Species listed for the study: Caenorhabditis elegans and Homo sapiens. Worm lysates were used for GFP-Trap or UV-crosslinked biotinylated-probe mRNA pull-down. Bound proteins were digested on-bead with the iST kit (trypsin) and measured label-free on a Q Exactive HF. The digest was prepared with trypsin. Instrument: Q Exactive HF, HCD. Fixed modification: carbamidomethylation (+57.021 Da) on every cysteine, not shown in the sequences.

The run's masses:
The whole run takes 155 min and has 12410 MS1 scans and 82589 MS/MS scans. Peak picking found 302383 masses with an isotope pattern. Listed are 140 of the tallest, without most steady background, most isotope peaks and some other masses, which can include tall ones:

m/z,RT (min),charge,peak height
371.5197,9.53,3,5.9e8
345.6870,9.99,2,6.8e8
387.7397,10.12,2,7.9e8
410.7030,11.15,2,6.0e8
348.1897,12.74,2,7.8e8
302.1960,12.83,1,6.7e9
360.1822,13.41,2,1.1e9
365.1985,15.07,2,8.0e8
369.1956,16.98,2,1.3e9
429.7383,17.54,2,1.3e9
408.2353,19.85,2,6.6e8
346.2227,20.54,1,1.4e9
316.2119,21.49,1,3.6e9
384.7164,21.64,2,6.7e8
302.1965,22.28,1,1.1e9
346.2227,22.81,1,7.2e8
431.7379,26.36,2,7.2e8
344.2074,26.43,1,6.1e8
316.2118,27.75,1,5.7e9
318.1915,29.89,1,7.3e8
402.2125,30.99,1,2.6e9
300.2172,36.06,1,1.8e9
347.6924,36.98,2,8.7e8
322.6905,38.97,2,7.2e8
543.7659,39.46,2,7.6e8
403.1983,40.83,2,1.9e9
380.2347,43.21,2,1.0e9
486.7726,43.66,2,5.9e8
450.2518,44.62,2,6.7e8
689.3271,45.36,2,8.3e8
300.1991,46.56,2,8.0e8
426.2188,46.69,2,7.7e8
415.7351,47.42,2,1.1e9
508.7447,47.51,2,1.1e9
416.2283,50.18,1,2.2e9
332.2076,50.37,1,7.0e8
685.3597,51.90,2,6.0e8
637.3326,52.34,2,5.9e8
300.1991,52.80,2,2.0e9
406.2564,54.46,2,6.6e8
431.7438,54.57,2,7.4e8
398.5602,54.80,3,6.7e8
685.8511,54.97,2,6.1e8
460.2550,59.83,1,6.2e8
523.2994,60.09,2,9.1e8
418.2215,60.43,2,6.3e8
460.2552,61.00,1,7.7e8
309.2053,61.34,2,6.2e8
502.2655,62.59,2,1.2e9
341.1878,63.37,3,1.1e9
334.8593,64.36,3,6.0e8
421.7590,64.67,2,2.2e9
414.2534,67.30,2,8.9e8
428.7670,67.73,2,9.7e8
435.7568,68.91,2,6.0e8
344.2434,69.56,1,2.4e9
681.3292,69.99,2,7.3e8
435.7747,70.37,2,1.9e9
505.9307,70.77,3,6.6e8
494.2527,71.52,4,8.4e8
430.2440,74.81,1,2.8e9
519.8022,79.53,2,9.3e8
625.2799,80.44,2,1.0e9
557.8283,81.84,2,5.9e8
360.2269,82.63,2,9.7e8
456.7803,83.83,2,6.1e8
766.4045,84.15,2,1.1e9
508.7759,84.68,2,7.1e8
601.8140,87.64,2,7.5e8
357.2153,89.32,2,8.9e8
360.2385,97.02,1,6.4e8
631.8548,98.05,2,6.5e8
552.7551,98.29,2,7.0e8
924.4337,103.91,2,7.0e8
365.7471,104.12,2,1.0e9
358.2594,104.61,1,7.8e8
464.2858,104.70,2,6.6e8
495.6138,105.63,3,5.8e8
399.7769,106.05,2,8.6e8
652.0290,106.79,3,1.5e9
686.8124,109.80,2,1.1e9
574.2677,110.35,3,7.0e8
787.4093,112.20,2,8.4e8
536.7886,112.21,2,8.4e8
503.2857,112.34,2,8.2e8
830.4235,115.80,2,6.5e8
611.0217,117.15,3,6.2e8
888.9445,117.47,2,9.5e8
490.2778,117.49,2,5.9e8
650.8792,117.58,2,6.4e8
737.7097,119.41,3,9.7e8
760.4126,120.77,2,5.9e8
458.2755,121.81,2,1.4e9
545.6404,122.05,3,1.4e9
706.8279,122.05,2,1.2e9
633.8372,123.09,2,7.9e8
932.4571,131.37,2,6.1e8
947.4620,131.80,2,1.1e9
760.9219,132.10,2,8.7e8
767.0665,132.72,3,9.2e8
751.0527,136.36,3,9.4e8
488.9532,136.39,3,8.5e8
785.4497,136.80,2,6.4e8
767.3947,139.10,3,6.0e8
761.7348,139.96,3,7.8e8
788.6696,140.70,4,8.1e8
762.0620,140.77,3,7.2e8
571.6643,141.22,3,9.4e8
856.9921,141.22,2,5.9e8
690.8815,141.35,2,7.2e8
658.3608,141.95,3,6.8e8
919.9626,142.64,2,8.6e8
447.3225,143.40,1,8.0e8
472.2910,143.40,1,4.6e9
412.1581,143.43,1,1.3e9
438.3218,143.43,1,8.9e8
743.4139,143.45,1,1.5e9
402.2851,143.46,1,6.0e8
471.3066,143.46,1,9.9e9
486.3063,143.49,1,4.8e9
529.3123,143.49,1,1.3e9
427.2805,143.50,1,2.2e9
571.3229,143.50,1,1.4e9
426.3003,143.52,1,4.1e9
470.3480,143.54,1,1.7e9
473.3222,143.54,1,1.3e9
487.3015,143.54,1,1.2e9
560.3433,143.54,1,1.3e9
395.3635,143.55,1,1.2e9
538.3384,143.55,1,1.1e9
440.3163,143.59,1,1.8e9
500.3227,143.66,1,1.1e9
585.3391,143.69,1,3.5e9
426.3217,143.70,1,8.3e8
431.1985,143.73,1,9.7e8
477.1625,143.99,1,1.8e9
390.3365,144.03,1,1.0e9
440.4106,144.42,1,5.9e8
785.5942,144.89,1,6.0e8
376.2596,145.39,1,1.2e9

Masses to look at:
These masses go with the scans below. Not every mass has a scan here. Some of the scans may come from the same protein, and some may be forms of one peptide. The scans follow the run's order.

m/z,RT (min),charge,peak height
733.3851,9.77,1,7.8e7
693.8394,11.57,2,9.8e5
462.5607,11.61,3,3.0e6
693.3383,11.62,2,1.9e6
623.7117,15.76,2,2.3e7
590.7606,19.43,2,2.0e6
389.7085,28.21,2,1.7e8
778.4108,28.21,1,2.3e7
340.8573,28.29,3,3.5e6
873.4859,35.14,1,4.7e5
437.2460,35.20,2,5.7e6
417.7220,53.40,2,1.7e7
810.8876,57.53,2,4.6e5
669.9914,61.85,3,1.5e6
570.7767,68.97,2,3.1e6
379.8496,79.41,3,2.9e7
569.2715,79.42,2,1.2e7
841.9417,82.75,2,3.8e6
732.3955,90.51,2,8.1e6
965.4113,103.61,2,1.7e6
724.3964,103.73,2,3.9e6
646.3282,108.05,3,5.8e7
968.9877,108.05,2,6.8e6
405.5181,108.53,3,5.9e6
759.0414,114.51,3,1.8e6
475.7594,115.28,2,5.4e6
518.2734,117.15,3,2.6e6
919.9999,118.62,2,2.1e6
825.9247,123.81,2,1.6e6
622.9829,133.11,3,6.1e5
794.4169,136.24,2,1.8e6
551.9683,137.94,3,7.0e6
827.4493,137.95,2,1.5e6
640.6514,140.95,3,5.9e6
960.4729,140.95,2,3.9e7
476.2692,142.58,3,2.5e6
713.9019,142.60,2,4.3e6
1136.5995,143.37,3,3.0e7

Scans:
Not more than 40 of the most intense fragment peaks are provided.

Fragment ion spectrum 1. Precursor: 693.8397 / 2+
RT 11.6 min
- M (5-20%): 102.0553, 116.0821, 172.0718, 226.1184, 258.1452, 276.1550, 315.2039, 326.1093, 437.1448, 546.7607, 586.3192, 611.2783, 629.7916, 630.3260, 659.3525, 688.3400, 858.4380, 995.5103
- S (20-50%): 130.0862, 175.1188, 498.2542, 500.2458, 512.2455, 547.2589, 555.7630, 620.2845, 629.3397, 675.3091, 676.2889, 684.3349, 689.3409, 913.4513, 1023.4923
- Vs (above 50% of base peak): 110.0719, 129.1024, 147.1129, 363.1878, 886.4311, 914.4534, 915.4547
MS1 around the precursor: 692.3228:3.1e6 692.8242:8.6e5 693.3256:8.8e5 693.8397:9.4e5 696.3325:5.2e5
Interpreted peaks: 147.1129 y(1), 276.1550 y(2), 363.1878 y(3), 500.2458 y(4), 676.2889 b(6), 886.4311 b(8), 1023.4923 b(9), 512.2455 b(9)++, 555.7630 b(10)++, 620.2845 b(11)++, 129.1024 y(1)-H2O, 130.0862 y(1)-NH3, 258.1452 y(2)-H2O, 546.7607 b(10)-H2O++, 611.2783 b(11)-H2O++, 858.4380 a(8), 684.3349 parent-H2O++, 102.0553 E immonium, 110.0719 H immonium, 547.2589 b(10)-H2O++ M+1
Ranking:
  TSSDREPLHSEK at M+1 - 99%
Source protein: Prion-like-(Q/N-rich)-domain-bearing protein (pqn-89, Q9N2X8)

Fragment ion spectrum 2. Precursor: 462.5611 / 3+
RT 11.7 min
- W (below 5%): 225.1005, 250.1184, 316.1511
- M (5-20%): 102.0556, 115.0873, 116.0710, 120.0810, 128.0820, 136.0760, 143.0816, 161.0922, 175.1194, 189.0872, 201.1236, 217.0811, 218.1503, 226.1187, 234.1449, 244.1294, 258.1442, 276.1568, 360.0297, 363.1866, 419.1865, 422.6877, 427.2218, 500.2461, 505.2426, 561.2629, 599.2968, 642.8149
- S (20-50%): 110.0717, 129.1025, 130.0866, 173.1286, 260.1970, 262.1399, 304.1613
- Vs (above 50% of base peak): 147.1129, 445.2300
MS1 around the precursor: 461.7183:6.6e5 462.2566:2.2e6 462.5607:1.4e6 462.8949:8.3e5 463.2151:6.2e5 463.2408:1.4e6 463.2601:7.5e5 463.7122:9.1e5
Interpreted peaks: 147.1129 y(1), 276.1568 y(2), 363.1866 y(3), 500.2461 y(4), 599.2968 y(10)++, 642.8149 y(11)++, 189.0872 b(2), 129.1025 y(1)-H2O, 130.0866 y(1)-NH3, 258.1442 y(2)-H2O, 161.0922 a(2), 102.0556 E immonium, 110.0717 H immonium
Ranking:
  TSSDREPLHSEK - 99%
Source protein: Prion-like-(Q/N-rich)-domain-bearing protein (pqn-89, Q9N2X8)

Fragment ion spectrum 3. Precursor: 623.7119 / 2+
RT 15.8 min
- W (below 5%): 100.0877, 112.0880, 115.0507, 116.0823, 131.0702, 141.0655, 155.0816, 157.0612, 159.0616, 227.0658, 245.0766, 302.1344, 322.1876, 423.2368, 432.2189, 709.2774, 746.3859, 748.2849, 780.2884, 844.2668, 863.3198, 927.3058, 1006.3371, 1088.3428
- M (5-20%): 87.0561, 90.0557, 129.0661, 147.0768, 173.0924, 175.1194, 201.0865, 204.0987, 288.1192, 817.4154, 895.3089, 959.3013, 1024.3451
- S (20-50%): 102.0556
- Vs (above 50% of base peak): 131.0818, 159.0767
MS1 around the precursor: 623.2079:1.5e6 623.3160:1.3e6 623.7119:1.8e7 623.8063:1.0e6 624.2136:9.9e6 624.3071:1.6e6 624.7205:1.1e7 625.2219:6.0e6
Interpreted peaks: nothing assigned
Ranking: no confident match

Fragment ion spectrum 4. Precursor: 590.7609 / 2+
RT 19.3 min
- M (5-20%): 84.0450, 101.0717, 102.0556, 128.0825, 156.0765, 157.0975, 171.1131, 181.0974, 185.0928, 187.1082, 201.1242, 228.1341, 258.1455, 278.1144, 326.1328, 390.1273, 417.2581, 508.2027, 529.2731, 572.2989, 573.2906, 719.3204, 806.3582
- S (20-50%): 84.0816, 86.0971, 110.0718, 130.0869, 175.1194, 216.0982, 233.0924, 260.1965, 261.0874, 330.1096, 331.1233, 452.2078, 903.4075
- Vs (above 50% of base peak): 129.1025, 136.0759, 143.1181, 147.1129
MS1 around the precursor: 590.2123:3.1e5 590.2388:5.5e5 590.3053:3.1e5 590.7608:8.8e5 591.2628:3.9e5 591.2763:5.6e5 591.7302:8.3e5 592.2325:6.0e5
Interpreted peaks: 147.1129 y(1), 719.3204 y(6), 806.3582 y(7), 903.4075 y(8), 452.2078 y(8)++, 278.1144 b(2), 129.1025 y(1)-H2O, 130.0869 y(1)-NH3, 258.1455 y(2)-H2O, 261.0874 b(2)-NH3, 84.0450 E-H2O immonium, 84.0816 K-NH3 immonium, 102.0556 E immonium, 136.0759 Y immonium
Ranking:
  YNPSANEEEK - 90%
Source protein: XPA C-terminal domain-containing protein (xpa-1, Q21302)

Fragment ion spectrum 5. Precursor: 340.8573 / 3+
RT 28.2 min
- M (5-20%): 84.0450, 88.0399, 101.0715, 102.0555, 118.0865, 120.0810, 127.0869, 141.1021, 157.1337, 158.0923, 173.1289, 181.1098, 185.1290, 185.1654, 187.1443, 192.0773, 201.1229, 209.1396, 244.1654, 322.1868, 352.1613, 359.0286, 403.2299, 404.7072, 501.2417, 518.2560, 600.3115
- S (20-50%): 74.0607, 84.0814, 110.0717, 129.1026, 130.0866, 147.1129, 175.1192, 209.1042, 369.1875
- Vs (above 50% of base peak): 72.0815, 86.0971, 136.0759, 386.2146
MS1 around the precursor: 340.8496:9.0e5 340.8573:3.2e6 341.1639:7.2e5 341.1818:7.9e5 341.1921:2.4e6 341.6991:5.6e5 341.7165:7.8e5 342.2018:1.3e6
Interpreted peaks: 175.1192 y(1), 386.2146 y(3), 501.2417 y(4), 600.3115 y(5), 369.1875 y(6)++, 404.7072 y(7)++, 158.0923 y(1)-NH3, 185.1654 a(2), 157.1337 internal LA-CO, 181.1098 internal AH-CO, 185.1290 internal LA, 209.1042 internal AH, 322.1868 internal LAH, 352.1613 internal HVD, 72.0815 V immonium, 86.0971 L/I immonium, 88.0399 D immonium, 110.0717 H immonium
Ranking:
  VLAHVDPNR - 99%
Source protein: Alpha-actinin, sarcomeric (atn-1, Q23158)

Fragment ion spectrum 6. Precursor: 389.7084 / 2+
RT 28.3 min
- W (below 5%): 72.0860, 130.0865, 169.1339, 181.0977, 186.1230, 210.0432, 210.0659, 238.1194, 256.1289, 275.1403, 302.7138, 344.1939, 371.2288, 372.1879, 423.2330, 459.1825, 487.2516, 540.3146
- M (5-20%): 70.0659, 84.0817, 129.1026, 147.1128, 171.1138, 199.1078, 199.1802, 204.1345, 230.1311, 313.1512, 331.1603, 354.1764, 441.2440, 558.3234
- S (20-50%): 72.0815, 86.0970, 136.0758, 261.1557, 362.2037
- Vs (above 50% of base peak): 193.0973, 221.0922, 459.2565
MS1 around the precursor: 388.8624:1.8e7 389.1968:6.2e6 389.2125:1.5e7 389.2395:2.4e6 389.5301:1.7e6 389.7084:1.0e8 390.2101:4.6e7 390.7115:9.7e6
Interpreted peaks: 147.1128 y(1), 204.1345 y(2), 261.1557 y(3), 362.2037 y(4), 459.2565 y(5), 230.1311 y(5)++, 558.3234 y(6), 221.0922 b(2), 129.1026 y(1)-H2O, 130.0865 y(1)-NH3, 186.1230 y(2)-H2O, 344.1939 y(4)-H2O, 441.2440 y(5)-H2O, 540.3146 y(6)-H2O, 193.0973 a(2), 171.1138 internal PT-CO, 181.0977 internal PT-H2O, 199.1078 internal PT, 238.1194 internal PTG-H2O, 256.1289 internal PTG, 313.1512 internal PTGG, 70.0659 P immonium, 72.0815 V immonium, 84.0817 K-NH3 immonium, 136.0758 Y immonium
Ranking:
  GYVPTGGK - 99%
Source protein: IgGFc_binding domain-containing protein (dod-19, O61874)

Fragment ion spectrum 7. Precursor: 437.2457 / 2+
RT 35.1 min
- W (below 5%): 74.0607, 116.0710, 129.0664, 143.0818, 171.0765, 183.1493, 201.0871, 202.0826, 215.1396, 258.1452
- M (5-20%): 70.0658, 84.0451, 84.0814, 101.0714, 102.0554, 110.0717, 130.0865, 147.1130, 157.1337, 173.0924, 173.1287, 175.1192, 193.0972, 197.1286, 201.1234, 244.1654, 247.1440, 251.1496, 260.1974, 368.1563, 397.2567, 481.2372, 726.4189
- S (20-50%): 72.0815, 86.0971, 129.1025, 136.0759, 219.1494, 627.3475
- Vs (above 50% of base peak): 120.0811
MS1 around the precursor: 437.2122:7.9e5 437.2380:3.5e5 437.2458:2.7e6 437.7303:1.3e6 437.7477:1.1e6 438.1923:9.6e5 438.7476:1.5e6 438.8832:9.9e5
Interpreted peaks: 147.1130 y(1), 260.1974 y(2), 397.2567 y(3), 627.3475 y(5), 726.4189 y(6), 247.1440 b(2), 129.1025 y(1)-H2O, 130.0865 y(1)-NH3, 219.1494 a(2), 173.1287 internal VT-CO, 201.1234 internal VT, 251.1496 internal HL, 368.1563 internal TEH, 72.0815 V immonium, 74.0607 T immonium, 84.0451 E-H2O immonium, 84.0814 K-NH3 immonium, 86.0971 L/I immonium, 102.0554 E immonium, 110.0717 H immonium, 120.0811 F immonium
Ranking:
  FVTEHLK - 85%
  something else - 15%
Source protein: COP9/Signalosome and eIF3 complex-shared subunit 1 (cif-1, Q94261)

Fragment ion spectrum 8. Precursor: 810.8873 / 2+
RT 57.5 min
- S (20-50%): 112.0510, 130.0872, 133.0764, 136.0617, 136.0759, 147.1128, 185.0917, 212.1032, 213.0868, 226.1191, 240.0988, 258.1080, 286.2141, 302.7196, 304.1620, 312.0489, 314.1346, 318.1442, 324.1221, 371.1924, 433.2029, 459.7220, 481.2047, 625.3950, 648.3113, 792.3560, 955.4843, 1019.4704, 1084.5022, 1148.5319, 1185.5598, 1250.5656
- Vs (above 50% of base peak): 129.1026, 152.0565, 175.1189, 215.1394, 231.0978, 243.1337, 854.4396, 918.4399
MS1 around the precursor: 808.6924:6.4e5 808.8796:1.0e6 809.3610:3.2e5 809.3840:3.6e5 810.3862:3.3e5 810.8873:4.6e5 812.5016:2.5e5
Interpreted peaks: 175.1189 y(1), 304.1620 y(2), 433.2029 y(3), 918.4399 y(7), 459.7220 y(7)++, 1019.4704 y(8), 1148.5319 y(9), 243.1337 b(2), 371.1924 b(3), 854.4396 y(7)-CH4SO, 955.4843 y(8)-CH4SO, 215.1394 a(2)
Ranking:
  IEQTETPQM(ox)LEER at M+1 - 90%
  IEQTETP(ox)QMLEER at M+1 - 10%
Source protein: DNA mismatch repair protein (msh-6, Q9N3T8)

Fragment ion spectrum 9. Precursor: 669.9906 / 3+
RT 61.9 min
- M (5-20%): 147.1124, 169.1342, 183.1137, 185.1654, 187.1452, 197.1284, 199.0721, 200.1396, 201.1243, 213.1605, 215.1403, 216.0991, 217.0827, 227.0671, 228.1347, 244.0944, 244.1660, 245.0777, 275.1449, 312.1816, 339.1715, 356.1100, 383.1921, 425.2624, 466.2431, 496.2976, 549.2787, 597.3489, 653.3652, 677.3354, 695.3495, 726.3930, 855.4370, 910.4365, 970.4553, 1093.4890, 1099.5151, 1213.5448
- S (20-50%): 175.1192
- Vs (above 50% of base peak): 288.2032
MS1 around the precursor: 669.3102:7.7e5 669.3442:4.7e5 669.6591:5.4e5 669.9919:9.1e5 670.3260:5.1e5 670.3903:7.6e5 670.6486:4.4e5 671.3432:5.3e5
Interpreted peaks: 175.1192 y(1), 312.1816 y(2), 425.2624 y(3), 496.2976 y(4), 597.3489 y(5), 726.3930 y(6), 855.4370 y(7), 970.4553 y(8), 1099.5151 y(9), 1213.5448 y(10), 466.2431 b(5), 695.3495 b(7), 549.2787 b(6)-H2O, 275.1449 b(6)-H2O++, 677.3354 b(7)-H2O, 339.1715 b(7)-H2O++, 216.0991 internal GAS
Ranking:
  HGASITQVNEDEETALHR at M+1 - 99%
Source protein: Transient receptor potential cation channel subfamily A member 1 homolog (trpa-1, Q18297)

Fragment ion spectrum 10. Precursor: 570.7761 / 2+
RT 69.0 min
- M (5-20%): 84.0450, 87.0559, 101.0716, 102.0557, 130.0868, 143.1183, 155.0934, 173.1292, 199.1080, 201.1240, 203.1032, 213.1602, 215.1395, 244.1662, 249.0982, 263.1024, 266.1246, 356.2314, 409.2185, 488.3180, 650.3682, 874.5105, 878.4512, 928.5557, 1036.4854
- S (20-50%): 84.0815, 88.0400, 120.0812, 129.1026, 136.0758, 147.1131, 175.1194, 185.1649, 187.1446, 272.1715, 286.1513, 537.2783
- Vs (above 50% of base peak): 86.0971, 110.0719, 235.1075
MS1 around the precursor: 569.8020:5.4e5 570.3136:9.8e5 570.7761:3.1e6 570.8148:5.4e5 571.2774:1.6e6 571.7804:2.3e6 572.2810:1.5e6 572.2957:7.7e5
Interpreted peaks: 175.1194 y(1), 409.2185 y(3), 537.2783 y(4), 650.3682 y(5), 878.4512 y(7), 263.1024 b(2), 88.0400 a(1), 235.1075 a(2), 84.0450 Q-NH3 immonium, 86.0971 L/I immonium, 87.0559 N immonium, 101.0716 Q immonium, 120.0812 F immonium, 136.0758 Y immonium
Ranking:
  DFNNIQYAR - 99%
Source protein: Acetylcholine receptor-like protein cup-4 (cup-4, P34271)

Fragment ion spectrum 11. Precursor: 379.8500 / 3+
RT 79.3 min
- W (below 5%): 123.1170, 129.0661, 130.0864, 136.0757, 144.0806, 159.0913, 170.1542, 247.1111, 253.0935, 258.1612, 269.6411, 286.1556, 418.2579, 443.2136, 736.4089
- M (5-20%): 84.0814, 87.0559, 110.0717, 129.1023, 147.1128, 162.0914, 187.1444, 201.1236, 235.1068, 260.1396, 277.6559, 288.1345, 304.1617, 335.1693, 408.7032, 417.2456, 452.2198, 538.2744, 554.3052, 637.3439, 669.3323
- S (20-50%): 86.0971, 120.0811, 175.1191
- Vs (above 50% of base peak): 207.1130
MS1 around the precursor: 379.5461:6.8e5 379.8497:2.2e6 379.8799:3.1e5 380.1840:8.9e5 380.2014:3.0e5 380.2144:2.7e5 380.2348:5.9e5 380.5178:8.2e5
Interpreted peaks: 175.1191 y(1), 304.1617 y(2), 417.2456 y(3), 554.3052 y(4), 277.6559 y(4)++, 669.3323 y(5), 335.1693 y(5)++, 408.7032 y(6)++, 452.2198 y(7)++, 235.1068 b(2), 443.2136 y(7)-H2O++, 207.1130 a(2), 253.0935 internal DH, 86.0971 L/I immonium, 110.0717 H immonium, 120.0811 F immonium
Ranking:
  SFSFDHLER - 99%
Source protein: COP9/Signalosome and eIF3 complex-shared subunit 1 (cif-1, Q94261)

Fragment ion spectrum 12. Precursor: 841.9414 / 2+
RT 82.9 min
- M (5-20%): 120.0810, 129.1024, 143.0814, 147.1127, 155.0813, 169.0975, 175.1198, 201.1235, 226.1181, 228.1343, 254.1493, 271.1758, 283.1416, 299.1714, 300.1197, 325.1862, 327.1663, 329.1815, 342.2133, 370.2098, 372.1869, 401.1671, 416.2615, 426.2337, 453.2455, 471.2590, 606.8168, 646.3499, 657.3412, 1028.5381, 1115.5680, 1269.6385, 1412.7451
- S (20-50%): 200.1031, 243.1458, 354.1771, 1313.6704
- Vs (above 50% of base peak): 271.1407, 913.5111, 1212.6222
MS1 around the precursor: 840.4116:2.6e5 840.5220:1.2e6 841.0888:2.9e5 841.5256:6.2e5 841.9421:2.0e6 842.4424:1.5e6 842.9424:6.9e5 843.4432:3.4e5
Interpreted peaks: 175.1198 y(1), 416.2615 y(4), 646.3499 y(6), 913.5111 y(9), 1028.5381 y(10), 1115.5680 y(11), 1212.6222 y(12), 606.8168 y(12)++, 1313.6704 y(13), 657.3412 y(13)++, 1412.7451 y(14), 143.0814 b(2), 200.1031 b(3), 271.1407 b(4), 370.2098 b(5), 471.2590 b(6), 453.2455 b(6)-H2O, 243.1458 a(4), 342.2133 a(5), 169.0975 internal PA, 201.1235 internal VT, 228.1343 internal GAV, 299.1714 internal AGAV, 300.1197 internal PSD, 329.1815 internal GAVT, 401.1671 internal TPSD
Ranking:
  AAGAVTPSDPAVTEAVAR - 99%
Source protein: Trans-sialidase (unc-44, Q17489)

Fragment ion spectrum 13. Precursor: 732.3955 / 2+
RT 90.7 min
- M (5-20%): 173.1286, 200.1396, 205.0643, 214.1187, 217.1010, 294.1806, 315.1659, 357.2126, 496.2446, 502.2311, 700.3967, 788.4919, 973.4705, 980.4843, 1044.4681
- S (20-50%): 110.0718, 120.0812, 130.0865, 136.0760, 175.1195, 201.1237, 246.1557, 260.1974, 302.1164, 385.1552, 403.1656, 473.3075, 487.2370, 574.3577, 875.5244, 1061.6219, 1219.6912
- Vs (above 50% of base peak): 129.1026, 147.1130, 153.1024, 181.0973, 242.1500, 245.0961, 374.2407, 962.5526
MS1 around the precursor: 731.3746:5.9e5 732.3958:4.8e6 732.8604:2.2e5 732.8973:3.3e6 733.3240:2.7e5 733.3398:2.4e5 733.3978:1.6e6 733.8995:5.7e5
Interpreted peaks: 147.1130 y(1), 260.1974 y(2), 374.2407 y(3), 473.3075 y(4), 574.3577 y(5), 788.4919 y(7), 875.5244 y(8), 962.5526 y(9), 1061.6219 y(10), 1219.6912 y(12), 245.0961 b(2), 302.1164 b(3), 403.1656 b(4), 502.2311 b(5), 129.1026 y(1)-H2O, 130.0865 y(1)-NH3, 357.2126 y(3)-NH3, 181.0973 b(2)-CH4SO, 385.1552 b(4)-H2O, 973.4705 b(10)-H2O, 217.1010 a(2), 700.3967 parent-CH4SO++, 173.1286 internal TV-CO, 201.1237 internal TV, 205.0643 internal M(ox)G, 214.1187 internal VN, 315.1659 internal TVN
Ranking:
  PM(ox)GTVSSTITVNIK - 85%
  P(ox)MGTVSSTITVNIK - 15%
Source protein: IgGFc_binding domain-containing protein (dod-19, O61874)

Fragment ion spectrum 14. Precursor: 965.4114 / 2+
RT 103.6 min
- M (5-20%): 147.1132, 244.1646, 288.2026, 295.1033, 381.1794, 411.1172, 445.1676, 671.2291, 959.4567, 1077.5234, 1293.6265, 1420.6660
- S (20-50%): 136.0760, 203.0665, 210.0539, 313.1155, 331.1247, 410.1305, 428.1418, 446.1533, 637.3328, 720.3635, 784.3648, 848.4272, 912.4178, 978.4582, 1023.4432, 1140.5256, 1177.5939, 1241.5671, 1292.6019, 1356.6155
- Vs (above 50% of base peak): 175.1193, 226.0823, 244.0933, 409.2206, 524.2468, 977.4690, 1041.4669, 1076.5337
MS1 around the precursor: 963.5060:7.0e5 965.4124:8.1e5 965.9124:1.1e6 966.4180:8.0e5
Interpreted peaks: 175.1193 y(1), 409.2206 y(3), 524.2468 y(4), 637.3328 y(5), 784.3648 y(6), 912.4178 y(7), 1041.4669 y(8), 1140.5256 y(9), 1241.5671 y(10), 1356.6155 y(11), 244.0933 b(2), 331.1247 b(3), 446.1533 b(4), 720.3635 y(6)-CH4SO, 848.4272 y(7)-CH4SO, 977.4690 y(8)-CH4SO, 1023.4432 y(8)-H2O, 1076.5337 y(9)-CH4SO, 1177.5939 y(10)-CH4SO, 1420.6660 y(12)-CH4SO, 226.0823 b(2)-H2O, 313.1155 b(3)-H2O, 428.1418 b(4)-H2O, 671.2291 b(6)-H2O, 203.0665 internal SD, 445.1676 internal NSDQ
Ranking:
  ENSDQDTVEQM(ox)IDSFR - 99%
Source protein: Alpha-actinin, sarcomeric (atn-1, Q23158)

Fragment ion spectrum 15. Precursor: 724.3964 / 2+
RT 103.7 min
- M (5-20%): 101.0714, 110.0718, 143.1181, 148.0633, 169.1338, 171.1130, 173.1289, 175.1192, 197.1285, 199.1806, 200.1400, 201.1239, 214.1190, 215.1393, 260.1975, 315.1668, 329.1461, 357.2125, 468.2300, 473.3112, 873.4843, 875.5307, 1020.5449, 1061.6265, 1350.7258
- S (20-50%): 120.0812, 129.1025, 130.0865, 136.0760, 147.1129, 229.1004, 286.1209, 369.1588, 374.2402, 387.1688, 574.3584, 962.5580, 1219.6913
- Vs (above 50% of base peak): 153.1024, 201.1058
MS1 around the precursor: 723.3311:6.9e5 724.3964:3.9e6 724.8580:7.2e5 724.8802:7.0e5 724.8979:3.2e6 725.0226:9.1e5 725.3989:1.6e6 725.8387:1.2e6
Compared with scan 13, this peptide measures about 16.00 Da lighter. Recurring here: that scan's y(2), y(3), y(4), y(5), y(8), y(9), y(10) and y(12). Shifted by that mass: scan 13's b(2) to 229.1004, b(3) to 286.1209, b(4) to 387.1688.
Interpreted peaks: 147.1129 y(1), 260.1975 y(2), 374.2402 y(3), 473.3112 y(4), 574.3584 y(5), 875.5307 y(8), 962.5580 y(9), 1061.6265 y(10), 1219.6913 y(12), 1350.7258 y(13), 229.1004 b(2), 286.1209 b(3), 387.1688 b(4), 129.1025 y(1)-H2O, 130.0865 y(1)-NH3, 357.2125 y(3)-NH3, 369.1588 b(4)-H2O, 468.2300 b(5)-H2O, 201.1058 a(2), 173.1289 internal TV-CO, 197.1285 internal TI-H2O, 201.1239 internal TV, 214.1190 internal VN, 215.1393 internal TI, 315.1668 internal TVN
Ranking:
  PMGTVSSTITVNIK - 99%
Source protein: IgGFc_binding domain-containing protein (dod-19, O61874)

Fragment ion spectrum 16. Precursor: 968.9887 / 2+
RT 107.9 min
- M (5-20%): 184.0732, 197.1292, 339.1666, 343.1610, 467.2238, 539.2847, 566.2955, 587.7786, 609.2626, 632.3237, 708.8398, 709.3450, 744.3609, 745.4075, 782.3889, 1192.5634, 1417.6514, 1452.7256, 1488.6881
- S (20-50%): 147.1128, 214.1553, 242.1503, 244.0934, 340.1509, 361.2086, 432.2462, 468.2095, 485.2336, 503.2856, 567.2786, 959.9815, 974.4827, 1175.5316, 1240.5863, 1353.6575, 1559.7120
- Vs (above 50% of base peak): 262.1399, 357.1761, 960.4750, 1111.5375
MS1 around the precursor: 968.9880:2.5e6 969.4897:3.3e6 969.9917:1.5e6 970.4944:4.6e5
Interpreted peaks: 147.1128 y(1), 262.1399 y(2), 361.2086 y(3), 432.2462 y(4), 503.2856 y(5), 632.3237 y(6), 745.4075 y(7), 974.4827 y(10), 1111.5375 y(11), 1240.5863 y(12), 1353.6575 y(13), 1452.7256 y(14), 242.1503 b(2), 357.1761 b(3), 485.2336 b(4), 1192.5634 b(11), 782.3889 y(15)-NH3++, 339.1666 b(3)-H2O, 340.1509 b(3)-NH3, 467.2238 b(4)-H2O, 468.2095 b(4)-NH3, 566.2955 b(5)-H2O, 567.2786 b(5)-NH3, 1175.5316 b(11)-NH3, 587.7786 b(11)-H2O++, 1417.6514 b(13)-NH3, 708.8398 b(13)-H2O++, 709.3450 b(13)-NH3++, 1488.6881 b(14)-NH3, 744.3609 b(14)-H2O++, 1559.7120 b(15)-NH3, 214.1553 a(2), 959.9815 parent-H2O++, 960.4750 parent-NH3++, 244.0934 internal DQ, 343.1610 internal DQV
Ranking:
  QLDQVLEHGGDIEAAVDK - 99%
Source protein: Saposin B-type domain-containing protein (spp-15, Q9BIC4)

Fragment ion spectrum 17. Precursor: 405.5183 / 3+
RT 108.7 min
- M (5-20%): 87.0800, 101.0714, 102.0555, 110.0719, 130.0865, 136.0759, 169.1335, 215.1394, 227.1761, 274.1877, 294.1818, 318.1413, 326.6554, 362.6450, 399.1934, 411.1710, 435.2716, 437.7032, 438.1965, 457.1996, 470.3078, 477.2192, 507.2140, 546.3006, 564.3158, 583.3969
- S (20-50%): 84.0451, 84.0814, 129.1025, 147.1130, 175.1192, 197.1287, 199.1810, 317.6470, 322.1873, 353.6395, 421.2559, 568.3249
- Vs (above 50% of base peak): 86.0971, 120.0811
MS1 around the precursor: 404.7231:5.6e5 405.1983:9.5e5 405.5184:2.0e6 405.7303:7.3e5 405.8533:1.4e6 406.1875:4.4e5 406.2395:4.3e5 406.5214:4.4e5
Interpreted peaks: nothing assigned
Ranking: no confident match

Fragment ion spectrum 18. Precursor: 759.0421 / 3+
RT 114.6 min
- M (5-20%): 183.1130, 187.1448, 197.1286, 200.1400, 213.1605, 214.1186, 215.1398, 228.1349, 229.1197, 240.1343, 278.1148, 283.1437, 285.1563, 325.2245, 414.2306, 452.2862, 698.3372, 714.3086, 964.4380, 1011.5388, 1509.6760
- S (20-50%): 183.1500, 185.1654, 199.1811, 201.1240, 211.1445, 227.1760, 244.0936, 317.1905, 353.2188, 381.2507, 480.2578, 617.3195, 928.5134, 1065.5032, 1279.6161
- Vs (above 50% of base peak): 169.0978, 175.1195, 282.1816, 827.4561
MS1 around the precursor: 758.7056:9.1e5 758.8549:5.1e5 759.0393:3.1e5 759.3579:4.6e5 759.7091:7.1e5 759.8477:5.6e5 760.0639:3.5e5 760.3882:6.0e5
Interpreted peaks: 175.1195 y(1), 317.1905 y(3), 480.2578 y(4), 617.3195 y(5), 827.4561 y(7), 414.2306 y(7)++, 928.5134 y(8), 1509.6760 y(13), 169.0978 b(2), 282.1816 b(3), 353.2188 b(4), 452.2862 b(5), 1011.5388 y(9)-CH4SO, 325.2245 a(4), 183.1500 internal PL-CO, 211.1445 internal PL, 214.1186 internal VN, 244.0936 internal QD, 285.1563 internal AVN, 381.2507 internal PLAV
Ranking:
  APLAVNAQDGDFM(ox)TPLHYAAR at M+1 - 99%
Source protein: Transient receptor potential cation channel subfamily A member 1 homolog (trpa-1, Q18297)

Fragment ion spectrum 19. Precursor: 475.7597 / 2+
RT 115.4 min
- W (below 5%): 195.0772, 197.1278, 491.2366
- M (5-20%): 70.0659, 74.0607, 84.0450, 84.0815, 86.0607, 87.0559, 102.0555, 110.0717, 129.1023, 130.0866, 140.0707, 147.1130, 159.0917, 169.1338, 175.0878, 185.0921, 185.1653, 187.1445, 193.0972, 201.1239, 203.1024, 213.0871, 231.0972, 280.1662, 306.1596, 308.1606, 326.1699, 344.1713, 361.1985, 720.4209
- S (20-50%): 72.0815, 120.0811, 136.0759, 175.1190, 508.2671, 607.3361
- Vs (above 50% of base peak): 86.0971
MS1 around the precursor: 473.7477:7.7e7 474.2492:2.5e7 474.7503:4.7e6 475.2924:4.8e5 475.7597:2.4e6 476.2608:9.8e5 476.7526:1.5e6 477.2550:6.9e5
Interpreted peaks: 175.1190 y(1), 361.1985 y(2), 508.2671 y(3), 607.3361 y(4), 720.4209 y(5), 231.0972 b(2), 344.1713 y(2)-NH3, 491.2366 y(3)-NH3, 213.0871 b(2)-H2O, 326.1699 b(3)-H2O, 102.0555 a(1), 203.1024 a(2), 72.0815 V immonium, 74.0607 T immonium, 84.0450 E-H2O immonium, 86.0971 L/I immonium, 120.0811 F immonium, 159.0917 W immonium
Ranking:
  ETIVFWR - 99%
Source protein: Ectopic P granules protein 3 (epg-3, Q9XWU8)

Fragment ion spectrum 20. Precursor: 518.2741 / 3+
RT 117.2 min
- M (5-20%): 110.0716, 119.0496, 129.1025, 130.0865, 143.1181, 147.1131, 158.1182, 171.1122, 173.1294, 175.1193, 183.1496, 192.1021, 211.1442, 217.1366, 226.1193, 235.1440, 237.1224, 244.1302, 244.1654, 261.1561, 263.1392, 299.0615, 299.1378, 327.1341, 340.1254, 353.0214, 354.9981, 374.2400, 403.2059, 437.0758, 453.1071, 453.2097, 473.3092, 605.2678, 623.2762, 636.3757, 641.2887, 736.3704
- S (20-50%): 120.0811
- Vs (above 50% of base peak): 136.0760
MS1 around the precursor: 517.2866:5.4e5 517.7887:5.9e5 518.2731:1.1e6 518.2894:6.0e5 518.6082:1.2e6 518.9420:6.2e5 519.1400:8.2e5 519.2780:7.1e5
Interpreted peaks: 147.1131 y(1), 261.1561 y(2), 374.2400 y(3), 473.3092 y(4), 636.3757 y(5), 340.1254 b(3), 453.2097 b(4), 641.2887 b(6), 129.1025 y(1)-H2O, 130.0865 y(1)-NH3, 244.1302 y(2)-NH3, 623.2762 b(6)-H2O, 736.3704 b(7)-H2O, 235.1440 internal YV-CO, 263.1392 internal YV, 299.1378 internal YY-CO, 327.1341 internal YY, 110.0716 H immonium, 136.0760 Y immonium
Ranking:
  DSHLTSLYYVINK - 99%
Source protein: DNA mismatch repair protein (msh-6, Q9N3T8)

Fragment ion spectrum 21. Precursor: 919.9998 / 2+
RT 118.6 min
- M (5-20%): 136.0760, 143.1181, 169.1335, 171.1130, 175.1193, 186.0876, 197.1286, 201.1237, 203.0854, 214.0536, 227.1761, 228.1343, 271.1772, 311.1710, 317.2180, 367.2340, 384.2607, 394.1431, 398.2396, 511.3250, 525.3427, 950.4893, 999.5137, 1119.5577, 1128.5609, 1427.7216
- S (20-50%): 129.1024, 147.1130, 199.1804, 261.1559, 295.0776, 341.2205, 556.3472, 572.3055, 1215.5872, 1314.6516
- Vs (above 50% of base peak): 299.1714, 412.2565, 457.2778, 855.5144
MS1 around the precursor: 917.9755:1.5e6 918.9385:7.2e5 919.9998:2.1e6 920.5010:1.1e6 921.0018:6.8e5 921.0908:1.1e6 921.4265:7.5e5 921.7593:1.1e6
Interpreted peaks: 147.1130 y(1), 261.1559 y(2), 457.2778 y(4), 572.3055 y(5), 999.5137 y(9), 1128.5609 y(10), 1215.5872 y(11), 1314.6516 y(12), 227.1761 b(2), 341.2205 b(3), 412.2565 b(4), 525.3427 b(5), 129.1024 y(1)-H2O, 199.1804 a(2), 384.2607 a(4), 169.1335 internal PV-CO, 186.0876 internal NA, 197.1286 internal PV, 228.1343 internal IN, 299.1714 internal INA, 311.1710 internal PVN, 398.2396 internal NALV
Ranking:
  IINALVSENAEIDPVNK - 99%
Source protein: Transient receptor potential cation channel subfamily A member 1 homolog (trpa-1, Q18297)

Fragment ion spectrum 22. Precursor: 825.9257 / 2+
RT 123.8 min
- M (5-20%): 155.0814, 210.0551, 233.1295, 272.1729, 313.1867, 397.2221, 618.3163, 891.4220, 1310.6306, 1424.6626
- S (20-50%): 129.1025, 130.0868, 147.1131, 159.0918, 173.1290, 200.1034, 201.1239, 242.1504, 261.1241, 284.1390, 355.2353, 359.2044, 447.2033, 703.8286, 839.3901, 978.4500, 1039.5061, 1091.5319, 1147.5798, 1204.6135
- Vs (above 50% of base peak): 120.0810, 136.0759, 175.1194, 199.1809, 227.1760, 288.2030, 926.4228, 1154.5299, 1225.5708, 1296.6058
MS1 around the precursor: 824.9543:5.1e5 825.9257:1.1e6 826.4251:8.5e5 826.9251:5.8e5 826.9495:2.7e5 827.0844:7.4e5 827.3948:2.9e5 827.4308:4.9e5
Interpreted peaks: 175.1194 y(1), 288.2030 y(2), 839.3901 y(7), 926.4228 y(8), 1039.5061 y(9), 1154.5299 y(10), 1225.5708 y(11), 1296.6058 y(12), 1424.6626 y(13), 227.1760 b(2), 355.2353 b(3), 703.8286 y(13)-H2O++, 199.1809 a(2), 173.1290 internal LS-CO, 200.1034 internal QA, 201.1239 internal LS, 242.1504 internal LQ, 313.1867 internal LQA, 136.0759 Y immonium
Ranking:
  LLQAADLSGYESDLR - 99%
Source protein: Ack-related non-receptor tyrosine kinase (ark-1, G5EBZ8)
Apparently also in the isolation window: YPWIISASDDQTVR/2 at m/z 825.91, with 261.1241 b(2), 447.2033 b(3), 891.4220 y(8), 978.4500 y(9), 1091.5319 y(10), 1204.6135 y(11)

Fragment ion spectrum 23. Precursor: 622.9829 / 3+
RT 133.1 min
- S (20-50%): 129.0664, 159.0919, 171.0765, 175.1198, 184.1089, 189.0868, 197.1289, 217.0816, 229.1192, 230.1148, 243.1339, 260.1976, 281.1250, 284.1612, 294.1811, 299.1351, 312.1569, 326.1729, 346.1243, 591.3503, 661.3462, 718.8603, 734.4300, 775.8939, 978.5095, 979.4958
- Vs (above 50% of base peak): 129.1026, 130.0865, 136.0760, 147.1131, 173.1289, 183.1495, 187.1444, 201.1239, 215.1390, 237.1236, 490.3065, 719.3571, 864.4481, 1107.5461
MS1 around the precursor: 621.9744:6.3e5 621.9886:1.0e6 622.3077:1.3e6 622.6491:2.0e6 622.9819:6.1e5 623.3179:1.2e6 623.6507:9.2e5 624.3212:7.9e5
Interpreted peaks: 147.1131 y(1), 260.1976 y(2), 294.1811 y(5)++, 734.4300 y(6), 978.5095 y(8), 1107.5461 y(9), 661.3462 y(11)++, 718.8603 y(12)++, 129.0664 b(2), 230.1148 b(3), 129.1026 y(1)-H2O, 130.0865 y(1)-NH3, 299.1351 b(4)-H2O, 719.3571 y(12)++ M+1
Ranking:
  AGTSIDTIEEDFRNGLK at M+1 - 99%
Source protein: Alpha-actinin, sarcomeric (atn-1, Q23158)

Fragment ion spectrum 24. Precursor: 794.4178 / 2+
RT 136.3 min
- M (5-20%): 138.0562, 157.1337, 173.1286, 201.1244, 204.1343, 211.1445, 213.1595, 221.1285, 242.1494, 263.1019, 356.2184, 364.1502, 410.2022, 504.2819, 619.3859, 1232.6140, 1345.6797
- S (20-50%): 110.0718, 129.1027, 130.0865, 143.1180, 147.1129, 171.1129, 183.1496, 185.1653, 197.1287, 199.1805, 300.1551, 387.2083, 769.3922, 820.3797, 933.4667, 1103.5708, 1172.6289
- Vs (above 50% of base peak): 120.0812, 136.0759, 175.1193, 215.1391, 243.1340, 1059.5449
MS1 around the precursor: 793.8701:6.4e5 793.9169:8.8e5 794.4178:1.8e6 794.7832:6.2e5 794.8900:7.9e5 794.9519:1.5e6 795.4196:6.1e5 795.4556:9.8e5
Interpreted peaks: 175.1193 y(1), 504.2819 y(4), 820.3797 y(7), 933.4667 y(8), 1103.5708 y(10), 1232.6140 y(11), 243.1340 b(2), 356.2184 b(3), 215.1391 a(2), 300.1551 internal LEG
Ranking:
  LELEGLISNDDTIR - 99%
Source protein: Transient receptor potential cation channel subfamily A member 1 homolog (trpa-1, Q18297)

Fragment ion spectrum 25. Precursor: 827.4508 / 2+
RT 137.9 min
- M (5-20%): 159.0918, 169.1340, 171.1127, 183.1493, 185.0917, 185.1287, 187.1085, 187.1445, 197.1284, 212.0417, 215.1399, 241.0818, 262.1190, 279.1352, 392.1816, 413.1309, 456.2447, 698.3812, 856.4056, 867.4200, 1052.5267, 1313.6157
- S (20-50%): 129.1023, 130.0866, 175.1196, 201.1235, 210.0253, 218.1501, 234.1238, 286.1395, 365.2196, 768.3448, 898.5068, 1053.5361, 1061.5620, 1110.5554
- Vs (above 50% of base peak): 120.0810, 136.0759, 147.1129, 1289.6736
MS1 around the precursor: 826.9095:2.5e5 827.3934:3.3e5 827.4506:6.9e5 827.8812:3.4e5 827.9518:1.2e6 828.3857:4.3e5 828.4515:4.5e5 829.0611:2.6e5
Interpreted peaks: 147.1129 y(1), 218.1501 y(2), 365.2196 y(3), 185.1287 b(2), 698.3812 b(6), 898.5068 b(8), 1061.5620 b(9), 1289.6736 b(11), 129.1023 y(1)-H2O, 130.0866 y(1)-NH3, 201.1235 y(2)-NH3, 392.1816 internal YLD, 120.0810 F immonium, 136.0759 Y immonium
Ranking:
  IAERLDSLYLDFAK - 99%
Source protein: Alpha-actinin, sarcomeric (atn-1, Q23158)

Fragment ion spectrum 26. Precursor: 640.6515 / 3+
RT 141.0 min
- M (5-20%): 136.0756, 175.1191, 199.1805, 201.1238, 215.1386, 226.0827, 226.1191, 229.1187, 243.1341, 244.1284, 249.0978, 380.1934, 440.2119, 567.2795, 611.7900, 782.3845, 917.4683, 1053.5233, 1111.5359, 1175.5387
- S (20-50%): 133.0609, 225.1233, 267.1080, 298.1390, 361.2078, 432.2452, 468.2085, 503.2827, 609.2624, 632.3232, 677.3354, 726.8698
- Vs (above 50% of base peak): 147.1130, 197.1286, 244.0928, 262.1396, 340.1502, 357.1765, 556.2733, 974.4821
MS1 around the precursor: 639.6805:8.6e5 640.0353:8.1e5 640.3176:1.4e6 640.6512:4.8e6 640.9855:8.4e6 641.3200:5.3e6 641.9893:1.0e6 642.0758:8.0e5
Relative to scan 16, this peptide measures about 17.03 Da lighter. The peaks in common include scan 16's y(1), y(2), y(3), y(4), y(5), y(6), y(10) and y(11). Moved by the same mass: scan 16's b(2) to 225.1233, b(3) to 340.1502, b(4) to 468.2085, b(11) to 1175.5387.
Interpreted peaks: 147.1130 y(1), 262.1396 y(2), 361.2078 y(3), 432.2452 y(4), 503.2827 y(5), 632.3232 y(6), 974.4821 y(10), 1111.5359 y(11), 556.2733 y(11)++, 677.3354 y(13)++, 726.8698 y(14)++, 225.1233 b(2), 340.1502 b(3), 468.2085 b(4), 567.2795 b(5), 1175.5387 b(11), 244.1284 y(2)-H2O, 611.7900 y(12)-H2O++, 782.3845 y(15)-NH3++, 197.1286 a(2), 440.2119 a(4), 201.1238 internal LD-CO, 215.1386 internal LE-CO, 229.1187 internal LD, 243.1341 internal LE, 244.0928 internal DQ, 249.0978 internal EH-H2O, 267.1080 internal EH, 357.1765 internal LDQ, 380.1934 internal LEH
Ranking:
  (pyro)-QLDQVLEHGGDIEAAVDK - 99%
Source protein: Saposin B-type domain-containing protein (spp-15, Q9BIC4)

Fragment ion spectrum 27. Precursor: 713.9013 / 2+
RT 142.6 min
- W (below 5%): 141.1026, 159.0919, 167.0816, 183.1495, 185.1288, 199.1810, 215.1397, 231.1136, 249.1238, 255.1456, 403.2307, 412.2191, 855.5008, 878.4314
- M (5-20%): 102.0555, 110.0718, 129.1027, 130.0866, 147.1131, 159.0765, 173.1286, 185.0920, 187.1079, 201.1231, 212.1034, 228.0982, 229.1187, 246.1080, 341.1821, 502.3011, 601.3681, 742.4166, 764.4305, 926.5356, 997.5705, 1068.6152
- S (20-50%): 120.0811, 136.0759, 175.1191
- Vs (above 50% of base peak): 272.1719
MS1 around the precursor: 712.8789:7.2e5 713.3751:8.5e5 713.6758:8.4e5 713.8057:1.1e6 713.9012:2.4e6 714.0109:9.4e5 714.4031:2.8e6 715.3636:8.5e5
Interpreted peaks: 175.1191 y(1), 272.1719 y(2), 742.4166 y(6), 855.5008 y(7), 926.5356 y(8), 997.5705 y(9), 1068.6152 y(10), 159.0765 b(2), 246.1080 b(3), 255.1456 y(2)-NH3, 228.0982 b(3)-H2O, 341.1821 b(4)-H2O, 412.2191 b(5)-H2O, 173.1286 internal SL-CO, 185.1288 internal LA, 201.1231 internal SL, 229.1187 internal LD, 102.0555 E immonium
Ranking:
  SASLAAALLELDPR - 99%
Source protein: Trans-sialidase (unc-44, Q17489)

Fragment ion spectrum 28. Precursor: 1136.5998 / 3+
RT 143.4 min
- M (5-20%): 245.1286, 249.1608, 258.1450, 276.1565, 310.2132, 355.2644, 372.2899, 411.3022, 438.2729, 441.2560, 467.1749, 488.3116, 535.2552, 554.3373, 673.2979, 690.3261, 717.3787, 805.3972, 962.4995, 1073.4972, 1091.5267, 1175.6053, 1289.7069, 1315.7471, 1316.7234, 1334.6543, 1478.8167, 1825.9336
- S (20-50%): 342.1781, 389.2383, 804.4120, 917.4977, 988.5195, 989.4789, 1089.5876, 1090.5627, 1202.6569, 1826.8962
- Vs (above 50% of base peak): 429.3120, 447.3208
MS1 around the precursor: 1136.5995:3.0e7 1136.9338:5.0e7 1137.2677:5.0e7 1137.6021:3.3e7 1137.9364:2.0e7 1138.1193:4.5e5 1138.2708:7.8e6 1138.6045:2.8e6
Interpreted peaks: 276.1565 y(2), 389.2383 y(3), 488.3116 y(4), 717.3787 y(6), 804.4120 y(7), 917.4977 y(8), 988.5195 y(9), 1089.5876 y(10), 1202.6569 y(11), 1315.7471 y(12), 1478.8167 y(13), 342.1781 b(3), 690.3261 b(6), 989.4789 b(9), 1334.6543 b(12), 258.1450 y(2)-H2O, 673.2979 b(6)-NH3, 1073.4972 b(10)-NH3, 245.1286 internal PF, 310.2132 internal PVL, 438.2729 internal PVLQ, 554.3373 internal PFPVL
Ranking:
  NNLQGYGEITPFPVLQSAYLITALSNDVLEK - 99%
Source protein: IgGFc_binding domain-containing protein (dod-19, O61874)

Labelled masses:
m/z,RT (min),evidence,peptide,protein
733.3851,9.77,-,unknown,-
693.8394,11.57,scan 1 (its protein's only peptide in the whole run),TSSDREPLHSEK at M+1,pqn-89 (rests on one peptide)
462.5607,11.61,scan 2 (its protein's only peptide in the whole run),TSSDREPLHSEK,pqn-89 (rests on one peptide)
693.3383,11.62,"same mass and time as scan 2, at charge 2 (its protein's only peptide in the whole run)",TSSDREPLHSEK,pqn-89 (rests on one peptide)
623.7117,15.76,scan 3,unknown,-
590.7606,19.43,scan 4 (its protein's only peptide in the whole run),YNPSANEEEK,xpa-1 (rests on one peptide)
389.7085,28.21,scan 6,GYVPTGGK,dod-19
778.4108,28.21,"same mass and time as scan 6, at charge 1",GYVPTGGK,dod-19
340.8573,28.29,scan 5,VLAHVDPNR,atn-1
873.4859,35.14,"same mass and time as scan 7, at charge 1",FVTEHLK,cif-1
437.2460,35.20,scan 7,FVTEHLK,cif-1
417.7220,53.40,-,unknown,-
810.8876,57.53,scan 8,IEQTETPQM(ox)LEER at M+1 (site uncertain),msh-6
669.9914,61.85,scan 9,HGASITQVNEDEETALHR at M+1,trpa-1
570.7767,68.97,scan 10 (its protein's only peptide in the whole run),DFNNIQYAR,cup-4 (rests on one peptide)
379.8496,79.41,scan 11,SFSFDHLER,cif-1
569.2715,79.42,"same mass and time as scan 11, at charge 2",SFSFDHLER,cif-1
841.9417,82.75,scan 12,AAGAVTPSDPAVTEAVAR,unc-44
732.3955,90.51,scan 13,PM(ox)GTVSSTITVNIK (site uncertain),dod-19
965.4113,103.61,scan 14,ENSDQDTVEQM(ox)IDSFR,atn-1
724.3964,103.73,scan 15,PMGTVSSTITVNIK,dod-19
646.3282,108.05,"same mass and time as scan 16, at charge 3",QLDQVLEHGGDIEAAVDK,spp-15
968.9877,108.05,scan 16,QLDQVLEHGGDIEAAVDK,spp-15
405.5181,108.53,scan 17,unknown,-
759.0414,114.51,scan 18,APLAVNAQDGDFM(ox)TPLHYAAR at M+1,trpa-1
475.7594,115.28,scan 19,ETIVFWR,epg-3
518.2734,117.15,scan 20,DSHLTSLYYVINK,msh-6
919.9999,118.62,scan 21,IINALVSENAEIDPVNK,trpa-1
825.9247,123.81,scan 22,LLQAADLSGYESDLR,ark-1
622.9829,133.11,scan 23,AGTSIDTIEEDFRNGLK at M+1,atn-1
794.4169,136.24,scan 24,LELEGLISNDDTIR,trpa-1
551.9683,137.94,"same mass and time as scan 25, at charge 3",IAERLDSLYLDFAK,atn-1
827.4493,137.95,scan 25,IAERLDSLYLDFAK,atn-1
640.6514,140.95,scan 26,(pyro)-QLDQVLEHGGDIEAAVDK,spp-15
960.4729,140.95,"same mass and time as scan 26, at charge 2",(pyro)-QLDQVLEHGGDIEAAVDK,spp-15
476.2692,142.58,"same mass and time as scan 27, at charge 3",SASLAAALLELDPR,unc-44
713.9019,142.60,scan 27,SASLAAALLELDPR,unc-44
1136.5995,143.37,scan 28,NNLQGYGEITPFPVLQSAYLITALSNDVLEK,dod-19

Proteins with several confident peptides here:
- Scans 5, 14, 23 and 25: 4 peptides of Alpha-actinin, sarcomeric (atn-1, Q23158). These scans cover residues 54-70, 534-547, 826-834 and 850-865 of its 920 residues.
- Scans 6, 13, 15 and 28: 3 peptides of IgGFc_binding domain-containing protein (dod-19, O61874). These scans cover residues 76-106, 256-269 and 284-291 of its 406 residues.
- Scans 7 and 11: 2 peptides of COP9/Signalosome and eIF3 complex-shared subunit 1 (cif-1, Q94261). These scans cover residues 225-233 and 272-278 of its 390 residues.
- Scans 8 and 20: 2 peptides of DNA mismatch repair protein (msh-6, Q9N3T8). These scans cover residues 327-339 and 589-601 of its 1186 residues.
- Scans 9, 18, 21 and 24: 4 peptides of Transient receptor potential cation channel subfamily A member 1 homolog (trpa-1, Q18297). These scans cover residues 12-25, 73-93, 156-172 and 496-513 of its 1211 residues.
- Scans 12 and 27: 2 peptides of Trans-sialidase (unc-44, Q17489). These scans cover residues 102-115 and 185-202 of its 317 residues.